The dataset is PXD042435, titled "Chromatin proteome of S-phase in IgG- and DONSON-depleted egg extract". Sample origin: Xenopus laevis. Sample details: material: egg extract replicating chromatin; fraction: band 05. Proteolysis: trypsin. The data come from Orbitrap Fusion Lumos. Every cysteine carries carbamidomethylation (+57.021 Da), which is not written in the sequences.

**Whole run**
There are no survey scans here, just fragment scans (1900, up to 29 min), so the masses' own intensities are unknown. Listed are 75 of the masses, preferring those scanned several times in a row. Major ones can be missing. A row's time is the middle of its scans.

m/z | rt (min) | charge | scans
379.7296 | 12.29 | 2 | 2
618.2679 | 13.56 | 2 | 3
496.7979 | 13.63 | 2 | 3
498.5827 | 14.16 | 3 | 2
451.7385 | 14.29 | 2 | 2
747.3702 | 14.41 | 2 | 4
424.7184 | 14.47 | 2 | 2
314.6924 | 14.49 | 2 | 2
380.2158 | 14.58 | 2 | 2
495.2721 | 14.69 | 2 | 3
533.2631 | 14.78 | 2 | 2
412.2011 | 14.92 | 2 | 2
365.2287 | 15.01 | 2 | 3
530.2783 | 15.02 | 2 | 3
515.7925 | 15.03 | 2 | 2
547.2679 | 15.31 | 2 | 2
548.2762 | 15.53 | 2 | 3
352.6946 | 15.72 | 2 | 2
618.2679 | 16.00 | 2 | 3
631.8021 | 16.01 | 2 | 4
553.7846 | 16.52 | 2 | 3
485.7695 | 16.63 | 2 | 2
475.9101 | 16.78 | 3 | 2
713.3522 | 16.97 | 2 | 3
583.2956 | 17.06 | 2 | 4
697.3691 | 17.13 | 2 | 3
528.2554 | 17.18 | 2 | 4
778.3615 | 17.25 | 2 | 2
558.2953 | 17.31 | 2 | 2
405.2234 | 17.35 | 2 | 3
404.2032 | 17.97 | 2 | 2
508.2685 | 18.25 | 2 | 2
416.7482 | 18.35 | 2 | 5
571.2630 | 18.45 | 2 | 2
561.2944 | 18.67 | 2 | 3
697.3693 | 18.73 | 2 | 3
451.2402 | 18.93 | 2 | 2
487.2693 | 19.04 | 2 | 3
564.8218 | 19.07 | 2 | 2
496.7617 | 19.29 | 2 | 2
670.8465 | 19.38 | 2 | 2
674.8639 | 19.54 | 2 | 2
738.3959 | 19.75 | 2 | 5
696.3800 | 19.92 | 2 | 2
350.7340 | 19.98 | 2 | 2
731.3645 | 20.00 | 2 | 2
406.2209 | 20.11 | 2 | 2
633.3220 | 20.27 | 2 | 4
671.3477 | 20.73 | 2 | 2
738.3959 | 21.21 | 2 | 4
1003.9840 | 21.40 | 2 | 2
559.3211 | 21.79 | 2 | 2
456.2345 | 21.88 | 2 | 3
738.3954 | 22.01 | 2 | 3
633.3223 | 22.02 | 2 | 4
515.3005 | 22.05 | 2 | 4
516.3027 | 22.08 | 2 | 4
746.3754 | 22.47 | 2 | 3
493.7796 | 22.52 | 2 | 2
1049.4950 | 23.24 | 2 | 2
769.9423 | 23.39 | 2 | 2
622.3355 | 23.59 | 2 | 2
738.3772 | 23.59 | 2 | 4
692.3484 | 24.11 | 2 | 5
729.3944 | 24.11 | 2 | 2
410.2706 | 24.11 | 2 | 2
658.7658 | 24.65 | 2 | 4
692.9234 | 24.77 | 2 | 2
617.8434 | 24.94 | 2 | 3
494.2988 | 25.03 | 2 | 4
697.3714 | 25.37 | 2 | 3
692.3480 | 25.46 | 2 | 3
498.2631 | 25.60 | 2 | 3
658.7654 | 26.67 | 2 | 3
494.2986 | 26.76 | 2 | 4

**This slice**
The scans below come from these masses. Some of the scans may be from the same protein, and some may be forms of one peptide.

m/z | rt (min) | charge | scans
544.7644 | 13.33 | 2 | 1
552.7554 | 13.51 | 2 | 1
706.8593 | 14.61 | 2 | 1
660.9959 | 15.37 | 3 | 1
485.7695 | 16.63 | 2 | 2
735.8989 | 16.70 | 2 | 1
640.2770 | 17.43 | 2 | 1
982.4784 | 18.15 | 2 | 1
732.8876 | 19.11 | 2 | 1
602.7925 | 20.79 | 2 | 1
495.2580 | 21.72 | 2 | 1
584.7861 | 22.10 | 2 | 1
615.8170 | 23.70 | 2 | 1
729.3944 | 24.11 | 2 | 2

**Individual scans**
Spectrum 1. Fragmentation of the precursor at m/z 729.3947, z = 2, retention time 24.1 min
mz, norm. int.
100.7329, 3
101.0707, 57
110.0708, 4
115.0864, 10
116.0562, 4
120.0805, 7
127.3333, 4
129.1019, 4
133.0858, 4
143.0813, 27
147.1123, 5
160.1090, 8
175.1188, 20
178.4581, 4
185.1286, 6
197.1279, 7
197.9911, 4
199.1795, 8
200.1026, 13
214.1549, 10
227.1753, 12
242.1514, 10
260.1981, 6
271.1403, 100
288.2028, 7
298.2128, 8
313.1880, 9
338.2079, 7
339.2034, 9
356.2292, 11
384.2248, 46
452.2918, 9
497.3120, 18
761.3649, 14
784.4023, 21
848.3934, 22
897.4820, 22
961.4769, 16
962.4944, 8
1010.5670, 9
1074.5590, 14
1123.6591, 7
Ions assigned: 271.14 b3, 101.07 immonium Q, 384.22 b4, 143.08 b2, 897.48 y7-64, 848.39 y6, 784.40 y6-64, 175.12 y1, 497.31 b5, 961.48 y7, 1074.56 y8, 761.36 y5, 200.10 AQ internal, 227.18 LL internal, 356.23 a4, 242.15 QL internal, 214.15 QL-28 internal, 115.09 a2, 313.19 AQL internal, 1010.57 y8-64, 199.18 LL-28 internal, 288.20 y2
Best match: AAQLLLSYYM(+15.99)IR (confident, 99%)
Protein: Nuclear pore complex protein Nup160 (XELAEV_18021930mg, A0A974HN51)

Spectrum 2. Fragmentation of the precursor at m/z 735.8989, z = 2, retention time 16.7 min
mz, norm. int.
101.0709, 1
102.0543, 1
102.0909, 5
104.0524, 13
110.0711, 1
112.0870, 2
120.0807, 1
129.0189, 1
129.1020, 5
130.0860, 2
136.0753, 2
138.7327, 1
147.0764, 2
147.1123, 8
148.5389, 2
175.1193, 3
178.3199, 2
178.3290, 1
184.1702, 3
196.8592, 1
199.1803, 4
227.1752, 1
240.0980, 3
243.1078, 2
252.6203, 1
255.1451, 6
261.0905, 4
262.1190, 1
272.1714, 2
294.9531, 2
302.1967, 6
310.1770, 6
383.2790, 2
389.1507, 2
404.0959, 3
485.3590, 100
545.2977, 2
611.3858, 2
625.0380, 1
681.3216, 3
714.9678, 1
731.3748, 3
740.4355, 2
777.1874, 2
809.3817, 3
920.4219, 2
Ions assigned: 255.15 y2-17, 199.18 a2, 175.12 y1, 731.37 y7, 611.39 b5, 383.28 b3, 272.17 y2, 545.30 y5, 740.44 b6, 112.09 immonium R-17, 227.18 b2, 102.05 immonium E
Best match: LIRVEEGESVSPR (fairly confident, 90%)
Protein: Nuclear pore complex protein Nup160 (XELAEV_18021930mg, A0A974HN51)

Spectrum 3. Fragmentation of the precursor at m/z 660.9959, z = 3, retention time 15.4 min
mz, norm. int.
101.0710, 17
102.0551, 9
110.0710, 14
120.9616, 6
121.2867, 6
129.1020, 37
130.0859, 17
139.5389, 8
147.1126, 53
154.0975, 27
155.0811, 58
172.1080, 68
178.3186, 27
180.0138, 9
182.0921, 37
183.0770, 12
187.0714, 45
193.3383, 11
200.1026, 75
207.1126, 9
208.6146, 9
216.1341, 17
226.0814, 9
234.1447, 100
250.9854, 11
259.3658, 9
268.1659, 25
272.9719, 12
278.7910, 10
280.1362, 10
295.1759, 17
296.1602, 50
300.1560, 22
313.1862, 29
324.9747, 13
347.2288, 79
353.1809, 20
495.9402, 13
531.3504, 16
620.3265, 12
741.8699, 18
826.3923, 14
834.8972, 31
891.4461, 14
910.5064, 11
Ions assigned: 234.14 y2, 347.23 y3, 200.10 b2, 172.11 a2, 147.11 y1, 296.16 b3-17, 187.07 GE internal, 182.09 b2-18, 129.10 y1-18, 834.90 y15(2+), 313.19 b3, 300.16 LGE internal, 353.18 b4-17, 741.87 y13(2+), 130.09 y1-17, 216.13 y2-18, 295.18 b3-18, 101.07 a1, 531.35 y5, 826.39 y15-17(2+), 891.45 y16(2+), 110.07 immonium H, 183.08 b2-17, 620.33 y11(2+), 910.51 y8, 102.06 immonium E
Best match: QALGENESNQHNQAILSK (confident, 99%)
Protein: Nuclear pore complex protein Nup160 (XELAEV_18021930mg, A0A974HN51)

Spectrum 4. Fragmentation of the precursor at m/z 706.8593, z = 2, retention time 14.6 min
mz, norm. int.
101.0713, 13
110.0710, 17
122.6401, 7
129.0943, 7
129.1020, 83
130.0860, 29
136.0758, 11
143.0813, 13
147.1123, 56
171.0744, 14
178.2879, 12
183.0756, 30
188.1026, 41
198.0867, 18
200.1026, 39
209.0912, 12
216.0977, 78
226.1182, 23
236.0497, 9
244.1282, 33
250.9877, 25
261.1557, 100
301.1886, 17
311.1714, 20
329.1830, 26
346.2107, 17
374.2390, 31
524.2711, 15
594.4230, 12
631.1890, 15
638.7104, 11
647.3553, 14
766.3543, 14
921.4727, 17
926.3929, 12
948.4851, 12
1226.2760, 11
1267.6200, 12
Ions assigned: 261.16 y2, 129.10 y1-18, 216.10 b2, 147.11 y1, 188.10 a2, 244.13 y2-17, 374.24 y3, 130.09 y1-17, 329.18 b3, 311.17 b3-18, 198.09 b2-18, 110.07 immonium H, 921.47 y7, 301.19 a3, 647.36 y5, 926.39 b7, 136.08 immonium Y
Best match: NTLYHHCIINK (confident, 99%)
Protein: Nuclear pore complex protein Nup160 (XELAEV_18021930mg, A0A974HN51)

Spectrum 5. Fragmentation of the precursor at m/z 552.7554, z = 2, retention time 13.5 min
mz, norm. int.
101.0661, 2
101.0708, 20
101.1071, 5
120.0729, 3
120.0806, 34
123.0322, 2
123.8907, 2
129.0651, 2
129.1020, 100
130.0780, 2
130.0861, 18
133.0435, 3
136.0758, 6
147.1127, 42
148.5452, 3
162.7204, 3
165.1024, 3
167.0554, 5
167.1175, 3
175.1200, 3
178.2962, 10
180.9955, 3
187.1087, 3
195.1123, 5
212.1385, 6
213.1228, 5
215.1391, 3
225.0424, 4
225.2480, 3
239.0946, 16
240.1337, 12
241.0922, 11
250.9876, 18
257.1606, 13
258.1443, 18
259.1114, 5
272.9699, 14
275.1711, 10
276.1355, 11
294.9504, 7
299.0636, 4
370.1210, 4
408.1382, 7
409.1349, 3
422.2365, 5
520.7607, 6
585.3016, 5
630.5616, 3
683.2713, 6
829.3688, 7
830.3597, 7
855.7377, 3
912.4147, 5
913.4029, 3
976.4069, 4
Ions assigned: 129.10 y1-18, 147.11 y1, 120.08 immonium F, 101.07 immonium Q, 258.14 y2-17, 130.09 y1-17, 257.16 y2-18, 276.14 b2, 275.17 y2, 829.37 y6, 408.14 DEY internal, 136.08 immonium Y, 212.14 b2-64, 683.27 b5, 101.11 a1, 422.24 y3, 259.11 b2-17, 585.30 y4, 976.41 y7
Best match: KM(+15.99)DEYFQK (confident, 99%)
Protein: Nuclear pore complex protein Nup160 (XELAEV_18021930mg, A0A974HN51)

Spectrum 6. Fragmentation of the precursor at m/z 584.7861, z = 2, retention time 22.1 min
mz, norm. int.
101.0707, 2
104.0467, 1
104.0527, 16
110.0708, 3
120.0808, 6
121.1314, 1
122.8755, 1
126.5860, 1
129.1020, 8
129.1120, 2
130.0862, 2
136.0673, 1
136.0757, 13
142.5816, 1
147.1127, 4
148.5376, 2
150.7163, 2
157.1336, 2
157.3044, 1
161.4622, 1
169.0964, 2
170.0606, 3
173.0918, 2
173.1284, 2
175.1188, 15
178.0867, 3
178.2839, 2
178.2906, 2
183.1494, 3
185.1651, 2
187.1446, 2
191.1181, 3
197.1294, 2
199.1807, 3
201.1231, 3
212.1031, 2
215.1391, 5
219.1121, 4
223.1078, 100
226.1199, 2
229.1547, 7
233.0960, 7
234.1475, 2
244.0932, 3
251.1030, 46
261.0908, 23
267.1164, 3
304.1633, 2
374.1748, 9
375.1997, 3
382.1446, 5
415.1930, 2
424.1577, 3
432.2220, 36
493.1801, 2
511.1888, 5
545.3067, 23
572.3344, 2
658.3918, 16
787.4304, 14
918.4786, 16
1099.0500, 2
Ions assigned: 223.11 a2, 251.10 b2, 432.22 y4, 545.31 y5, 261.09 ME internal, 918.48 y8, 104.05 immonium M, 658.39 y6, 175.12 y1, 787.43 y7, 136.08 immonium Y, 374.17 MEL internal, 233.10 b2-18, 382.14 b3, 511.19 b4, 375.20 y3, 424.16 YME internal, 493.18 b4-18, 304.16 y2, 415.19 y4-17
Best match: SYMELIGAER (confident, 99%)
Protein: Nuclear pore complex protein Nup160 (XELAEV_18021930mg, A0A974HN51)

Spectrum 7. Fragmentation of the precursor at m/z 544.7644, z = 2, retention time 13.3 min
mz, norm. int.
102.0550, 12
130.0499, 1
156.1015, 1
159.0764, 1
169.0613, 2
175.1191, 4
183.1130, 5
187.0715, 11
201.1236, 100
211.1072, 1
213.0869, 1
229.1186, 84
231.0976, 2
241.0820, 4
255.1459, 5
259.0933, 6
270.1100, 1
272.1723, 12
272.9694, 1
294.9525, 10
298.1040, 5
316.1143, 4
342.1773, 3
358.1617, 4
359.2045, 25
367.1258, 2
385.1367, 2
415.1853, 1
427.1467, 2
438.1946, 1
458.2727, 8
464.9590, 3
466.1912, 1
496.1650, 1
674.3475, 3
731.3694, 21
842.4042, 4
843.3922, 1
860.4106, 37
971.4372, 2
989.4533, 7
Relative to scan 2, this peptide measures about 382.27 Da lighter. Shared peaks include that scan's y1, y2 and y7. Shifted by that mass: that scan's b5 to 229.12 (b2 here), b6 to 358.16 (b3 here).
Ions assigned: 201.12 a2, 229.12 b2, 860.41 y8, 359.20 y3, 731.37 y7, 272.17 y2, 102.06 immonium E, 187.07 EG internal, 458.27 y4, 989.45 y9, 259.09 EE internal, 255.15 y2-17, 298.10 EEG-18 internal, 175.12 y1, 358.16 b3, 241.08 EE-18 internal, 316.11 EEG internal, 842.40 y8-18, 674.35 y6, 342.18 y3-17, 231.10 EE-28 internal, 169.06 EG-18 internal, 971.44 y9-18, 415.19 b4, 843.39 y8-17, 159.08 EG-28 internal, 211.11 b2-18
Best match: VEEGESVSPR (confident, 99%)
Protein: Nuclear pore complex protein Nup160 (XELAEV_18021930mg, A0A974HN51)

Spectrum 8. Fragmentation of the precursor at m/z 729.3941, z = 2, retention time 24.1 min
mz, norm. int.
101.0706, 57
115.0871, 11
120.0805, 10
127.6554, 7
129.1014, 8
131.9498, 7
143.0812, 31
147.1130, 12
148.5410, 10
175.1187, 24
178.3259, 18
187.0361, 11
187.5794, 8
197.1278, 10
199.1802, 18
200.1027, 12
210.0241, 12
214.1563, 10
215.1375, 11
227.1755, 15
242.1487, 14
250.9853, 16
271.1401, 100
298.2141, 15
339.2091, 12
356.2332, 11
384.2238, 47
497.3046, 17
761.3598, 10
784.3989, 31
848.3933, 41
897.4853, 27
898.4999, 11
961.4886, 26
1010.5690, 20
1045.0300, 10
Same precursor as scan 1 and at about the same time. Recurring here: scan 1's b2, b3, b4, b5, y1, y5, y6 and y7.
Ions assigned: 271.14 b3, 101.07 immonium Q, 384.22 b4, 848.39 y6, 784.40 y6-64, 143.08 b2, 897.49 y7-64, 961.49 y7, 175.12 y1, 1010.57 y8-64, 199.18 LL-28 internal, 497.30 b5, 227.18 LL internal, 242.15 QL internal, 200.10 AQ internal, 115.09 a2, 214.16 QL-28 internal, 761.36 y5
Best match: AAQLLLSYYM(+15.99)IR (confident, 99%)
Protein: Nuclear pore complex protein Nup160 (XELAEV_18021930mg, A0A974HN51)

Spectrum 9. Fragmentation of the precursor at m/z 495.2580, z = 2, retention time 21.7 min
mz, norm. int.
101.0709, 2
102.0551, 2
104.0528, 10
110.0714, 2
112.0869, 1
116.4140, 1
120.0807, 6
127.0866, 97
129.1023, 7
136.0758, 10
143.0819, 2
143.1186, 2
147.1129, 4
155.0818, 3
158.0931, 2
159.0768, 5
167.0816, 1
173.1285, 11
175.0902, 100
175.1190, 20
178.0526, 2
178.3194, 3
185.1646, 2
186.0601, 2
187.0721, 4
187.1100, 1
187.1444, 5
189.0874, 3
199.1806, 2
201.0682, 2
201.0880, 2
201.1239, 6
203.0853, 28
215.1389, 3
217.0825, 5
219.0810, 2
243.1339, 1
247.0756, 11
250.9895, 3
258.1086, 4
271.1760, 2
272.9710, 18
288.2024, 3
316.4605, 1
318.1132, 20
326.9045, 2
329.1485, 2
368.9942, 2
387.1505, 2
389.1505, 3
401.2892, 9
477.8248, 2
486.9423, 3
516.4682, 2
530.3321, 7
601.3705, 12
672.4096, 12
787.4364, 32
Ions assigned: 175.09 a2, 787.44 y7, 203.09 b2, 175.12 y1, 318.11 b3, 672.41 y6, 601.37 y5, 247.08 MD internal, 104.05 immonium M, 401.29 y3, 530.33 y4, 159.08 DA-28 internal, 187.07 DA internal, 258.11 DAA internal, 288.20 y2, 389.15 b4, 215.14 EL-28 internal, 219.08 MD-28 internal, 158.09 y1-17, 387.15 DAAE internal, 143.08 AA internal, 201.09 AE internal, 102.06 immonium E, 271.18 y2-17, 243.13 EL internal, 112.09 immonium R-17
Best match: AMDAAELLR (confident, 99%)
Protein: Nuclear pore complex protein Nup160 (XELAEV_18021930mg, A0A974HN51)

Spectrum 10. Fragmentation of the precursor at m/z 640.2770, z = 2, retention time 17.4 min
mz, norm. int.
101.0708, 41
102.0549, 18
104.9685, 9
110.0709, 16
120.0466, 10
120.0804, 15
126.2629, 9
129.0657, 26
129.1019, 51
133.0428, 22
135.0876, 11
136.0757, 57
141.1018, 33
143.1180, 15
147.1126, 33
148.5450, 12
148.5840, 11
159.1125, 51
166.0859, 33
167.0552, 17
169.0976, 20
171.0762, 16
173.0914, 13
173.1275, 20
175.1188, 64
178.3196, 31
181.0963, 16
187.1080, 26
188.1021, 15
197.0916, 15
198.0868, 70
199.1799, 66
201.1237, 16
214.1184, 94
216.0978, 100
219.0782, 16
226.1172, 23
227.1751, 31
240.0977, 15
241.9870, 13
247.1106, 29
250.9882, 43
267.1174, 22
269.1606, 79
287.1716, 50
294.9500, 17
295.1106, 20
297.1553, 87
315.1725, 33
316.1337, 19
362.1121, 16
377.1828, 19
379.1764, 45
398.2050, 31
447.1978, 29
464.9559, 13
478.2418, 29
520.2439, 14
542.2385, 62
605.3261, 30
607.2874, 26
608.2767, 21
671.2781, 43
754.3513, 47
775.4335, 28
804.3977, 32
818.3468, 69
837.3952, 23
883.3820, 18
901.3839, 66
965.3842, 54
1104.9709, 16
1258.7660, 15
Ions assigned: 216.10 b3, 297.16 b4-18, 198.09 b3-18, 818.35 y6, 901.38 b8, 175.12 y1, 542.24 y4, 136.08 immonium Y, 965.38 y7, 754.35 y6-64, 379.18 y3, 671.28 y5, 101.07 a2, 398.21 b5-64, 478.24 y4-64, 129.07 b2, 607.29 y5-64, 608.28 p-64(2+), 102.05 immonium E, 120.08 immonium F, 188.10 a3
Best match: AGSVM(+15.99)FEYGM(+15.99)R (confident, 99%)
Protein: Nuclear pore complex protein Nup160 (XELAEV_18021930mg, A0A974HN51)

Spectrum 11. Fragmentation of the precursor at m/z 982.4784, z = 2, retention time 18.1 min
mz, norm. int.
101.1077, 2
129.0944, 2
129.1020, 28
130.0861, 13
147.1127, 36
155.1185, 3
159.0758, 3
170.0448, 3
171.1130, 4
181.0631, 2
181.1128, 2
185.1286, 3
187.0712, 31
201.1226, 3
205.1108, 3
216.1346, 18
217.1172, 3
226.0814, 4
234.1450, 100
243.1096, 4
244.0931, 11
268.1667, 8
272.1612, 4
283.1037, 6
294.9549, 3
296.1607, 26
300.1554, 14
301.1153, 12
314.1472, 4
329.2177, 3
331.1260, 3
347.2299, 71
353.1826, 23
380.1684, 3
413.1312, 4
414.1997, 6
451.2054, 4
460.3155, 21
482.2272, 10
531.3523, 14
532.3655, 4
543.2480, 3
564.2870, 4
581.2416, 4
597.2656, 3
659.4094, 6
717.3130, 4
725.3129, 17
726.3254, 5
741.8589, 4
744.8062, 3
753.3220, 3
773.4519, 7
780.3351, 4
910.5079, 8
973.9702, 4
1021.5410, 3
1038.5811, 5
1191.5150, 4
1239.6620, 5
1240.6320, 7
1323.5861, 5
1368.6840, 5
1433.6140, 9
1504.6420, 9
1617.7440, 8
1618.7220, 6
Compared with scan 3, this peptide measures about 17.02 Da lighter. The peaks in common include scan 3's y1, y2, y3, y5, y8 and y13(2+). Shifted by that mass: that scan's b3 to 296.16.
Ions assigned: 234.15 y2, 347.23 y3, 147.11 y1, 187.07 GE internal, 129.10 y1-18, 296.16 b3, 353.18 b4, 460.32 y4, 216.13 y2-18, 725.31 b7, 531.35 y5, 300.16 LGE internal, 130.09 y1-17, 301.12 GEN internal, 244.09 EN internal, 482.23 b5, 1504.64 b14, 1433.61 b13, 910.51 y8, 268.17 a3, 1617.74 b15, 773.45 y7, 414.20 LGEN internal, 283.10 GEN-18 internal, 659.41 y6, 1239.66 y11, 1038.58 y9, 1368.68 y12, 717.31 b13(2+), 973.97 p-17(2+), 314.15 NQA internal, 226.08 EN-18 internal, 741.86 y13(2+), 171.11 LG internal, 1191.52 b11, 243.11 NQ internal, 451.21 HNQA internal, 329.22 y3-18, 331.13 NES internal, 1021.54 y9-17, 201.12 LS internal, 380.17 NQH internal, 185.13 AL internal, 217.12 y2-17, 159.08 GE-28 internal, 101.11 immonium K
Best match: (-17.03)-QALGENESNQHNQAILSK (confident, 99%)
Protein: Nuclear pore complex protein Nup160 (XELAEV_18021930mg, A0A974HN51)

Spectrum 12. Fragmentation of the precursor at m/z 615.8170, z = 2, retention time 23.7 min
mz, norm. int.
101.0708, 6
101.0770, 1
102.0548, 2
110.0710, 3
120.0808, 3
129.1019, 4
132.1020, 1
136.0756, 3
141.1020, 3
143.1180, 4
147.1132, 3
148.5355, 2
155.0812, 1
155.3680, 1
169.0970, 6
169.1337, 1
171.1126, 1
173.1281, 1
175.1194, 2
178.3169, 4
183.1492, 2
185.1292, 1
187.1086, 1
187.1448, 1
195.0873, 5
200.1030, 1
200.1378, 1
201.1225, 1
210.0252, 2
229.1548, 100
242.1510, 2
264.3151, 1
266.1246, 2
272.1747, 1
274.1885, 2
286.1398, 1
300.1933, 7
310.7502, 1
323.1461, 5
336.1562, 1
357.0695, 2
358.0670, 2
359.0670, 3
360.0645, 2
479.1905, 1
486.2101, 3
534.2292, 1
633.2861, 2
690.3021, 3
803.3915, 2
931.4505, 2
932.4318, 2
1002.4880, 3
Ions assigned: 229.15 y2, 300.19 y3, 169.10 AP internal, 101.07 immonium Q, 323.15 b3, 195.09 b2, 143.12 GI-28 internal, 690.30 b6, 136.08 immonium Y, 1002.49 b9, 120.08 immonium F, 110.07 immonium H, 141.10 AP-28 internal, 486.21 b4, 242.15 IQ internal, 931.45 b8, 803.39 b7, 633.29 b5, 266.12 HQ internal, 200.10 QA internal, 171.11 GI internal, 132.10 y1
Best match: GHQYFGIQAPL (confident, 99%)
Protein: Nuclear pore complex protein Nup160 (XELAEV_18021930mg, A0A974HN51)

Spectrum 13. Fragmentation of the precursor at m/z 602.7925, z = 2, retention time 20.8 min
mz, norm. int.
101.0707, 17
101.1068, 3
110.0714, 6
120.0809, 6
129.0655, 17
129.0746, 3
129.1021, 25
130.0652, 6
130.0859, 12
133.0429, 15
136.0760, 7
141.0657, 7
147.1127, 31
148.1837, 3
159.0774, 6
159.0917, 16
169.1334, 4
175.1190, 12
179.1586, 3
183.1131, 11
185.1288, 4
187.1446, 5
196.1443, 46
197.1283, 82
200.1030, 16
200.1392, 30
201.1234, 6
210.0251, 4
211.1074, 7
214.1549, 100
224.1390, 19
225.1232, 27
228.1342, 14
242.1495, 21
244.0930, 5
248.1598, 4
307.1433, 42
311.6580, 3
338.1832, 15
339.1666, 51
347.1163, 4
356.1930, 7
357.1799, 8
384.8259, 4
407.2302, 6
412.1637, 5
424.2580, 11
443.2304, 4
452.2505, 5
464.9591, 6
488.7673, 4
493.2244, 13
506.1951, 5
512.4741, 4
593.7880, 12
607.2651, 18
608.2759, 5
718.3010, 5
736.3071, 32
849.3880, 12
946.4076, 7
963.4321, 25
Ions assigned: 214.15 a2, 339.17 b3-17, 307.14 y2, 736.31 y5, 147.11 y1, 200.14 IN-28 internal, 225.12 b2-17, 963.43 y7, 129.10 y1-18, 242.15 b2, 224.14 b2-18, 607.27 y4, 101.07 a1, 159.09 immonium W, 338.18 b3-18, 133.04 immonium C(cam), 228.13 IN internal, 493.22 y3, 130.09 y1-17, 849.39 y6, 593.79 p-18(2+), 356.19 b3, 946.41 y7-17, 718.30 y5-18, 452.25 b4-17, 244.09 EN internal, 347.12 WC internal, 101.11 immonium K
Best match: QINIENWCK (confident, 99%)
Protein: Nuclear pore complex protein Nup160 (XELAEV_18021930mg, A0A974HN51)

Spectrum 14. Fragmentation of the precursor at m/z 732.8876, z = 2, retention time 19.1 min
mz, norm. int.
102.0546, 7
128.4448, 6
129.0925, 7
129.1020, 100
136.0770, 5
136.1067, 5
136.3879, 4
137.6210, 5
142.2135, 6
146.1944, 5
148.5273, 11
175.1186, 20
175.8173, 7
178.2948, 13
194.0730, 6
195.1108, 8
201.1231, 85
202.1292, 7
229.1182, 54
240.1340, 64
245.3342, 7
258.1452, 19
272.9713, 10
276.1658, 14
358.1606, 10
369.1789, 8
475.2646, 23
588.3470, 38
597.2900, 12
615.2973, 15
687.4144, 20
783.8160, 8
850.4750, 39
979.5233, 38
Ions assigned: 201.12 a2, 240.13 EK-18 internal, 229.12 b2, 850.48 y7, 979.52 y8, 588.35 y5, 475.26 y4, 687.41 y6, 175.12 y1, 258.15 EK internal, 615.30 b5, 276.17 y2, 597.29 b5-18, 358.16 b3, 102.05 immonium E, 136.08 immonium Y
Best match: DLEKEYVLAQTR (confident, 99%)
Protein: Nuclear pore complex protein Nup160 (XELAEV_18021930mg, A0A974HN51)

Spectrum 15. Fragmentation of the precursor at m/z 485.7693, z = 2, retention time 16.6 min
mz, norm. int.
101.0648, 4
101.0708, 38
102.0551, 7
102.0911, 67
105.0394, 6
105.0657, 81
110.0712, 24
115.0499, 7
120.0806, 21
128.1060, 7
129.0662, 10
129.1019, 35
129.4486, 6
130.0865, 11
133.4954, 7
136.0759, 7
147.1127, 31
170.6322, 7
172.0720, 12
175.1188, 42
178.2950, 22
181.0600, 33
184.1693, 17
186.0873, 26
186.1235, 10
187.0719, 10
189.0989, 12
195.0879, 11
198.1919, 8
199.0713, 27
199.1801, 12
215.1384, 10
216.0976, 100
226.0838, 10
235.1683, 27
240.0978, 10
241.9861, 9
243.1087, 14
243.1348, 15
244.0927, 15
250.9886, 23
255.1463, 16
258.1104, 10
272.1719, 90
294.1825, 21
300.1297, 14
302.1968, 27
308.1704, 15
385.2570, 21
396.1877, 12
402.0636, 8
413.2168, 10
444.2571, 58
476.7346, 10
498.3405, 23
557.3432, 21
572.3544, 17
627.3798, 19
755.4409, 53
Ions assigned: 216.10 b2, 272.17 y2, 755.44 y6, 175.12 y1, 101.07 immonium Q, 199.07 b2-17, 498.34 y4, 385.26 y3, 627.38 y5, 255.15 y2-17, 102.06 immonium E
Best match: SQQELIPR (confident, 99%)
Protein: Nuclear pore complex protein Nup160 (XELAEV_18021930mg, A0A974HN51)

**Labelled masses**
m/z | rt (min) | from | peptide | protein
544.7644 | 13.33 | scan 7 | VEEGESVSPR | Nuclear pore complex protein Nup160 (A0A974HN51)
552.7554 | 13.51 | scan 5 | KM(+15.99)DEYFQK | Nuclear pore complex protein Nup160 (A0A974HN51)
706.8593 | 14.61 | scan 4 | NTLYHHCIINK | Nuclear pore complex protein Nup160 (A0A974HN51)
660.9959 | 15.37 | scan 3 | QALGENESNQHNQAILSK | Nuclear pore complex protein Nup160 (A0A974HN51)
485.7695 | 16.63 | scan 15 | SQQELIPR | Nuclear pore complex protein Nup160 (A0A974HN51)
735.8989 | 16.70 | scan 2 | LIRVEEGESVSPR | Nuclear pore complex protein Nup160 (A0A974HN51)
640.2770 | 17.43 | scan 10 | AGSVM(+15.99)FEYGM(+15.99)R | Nuclear pore complex protein Nup160 (A0A974HN51)
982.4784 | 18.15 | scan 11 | (-17.03)-QALGENESNQHNQAILSK | Nuclear pore complex protein Nup160 (A0A974HN51)
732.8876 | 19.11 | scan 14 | DLEKEYVLAQTR | Nuclear pore complex protein Nup160 (A0A974HN51)
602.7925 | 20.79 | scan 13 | QINIENWCK | Nuclear pore complex protein Nup160 (A0A974HN51)
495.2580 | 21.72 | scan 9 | AMDAAELLR | Nuclear pore complex protein Nup160 (A0A974HN51)
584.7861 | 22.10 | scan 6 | SYMELIGAER | Nuclear pore complex protein Nup160 (A0A974HN51)
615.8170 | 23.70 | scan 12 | GHQYFGIQAPL | Nuclear pore complex protein Nup160 (A0A974HN51)
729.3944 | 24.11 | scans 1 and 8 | AAQLLLSYYM(+15.99)IR | Nuclear pore complex protein Nup160 (A0A974HN51)

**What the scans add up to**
- Scans 1, 2, 3, 4, 5, 6, 7, 8, 9, 10, 11, 12, 13, 14 and 15: 13 peptides of Nuclear pore complex protein Nup160 (XELAEV_18021930mg, A0A974HN51). These scans cover residues 45-54, 525-533, 756-775, 942-954, 1092-1102, 1177-1188, 1298-1308, 1326-1334, 1360-1370, 1389-1406 and 1410-1417 of its 1435 residues.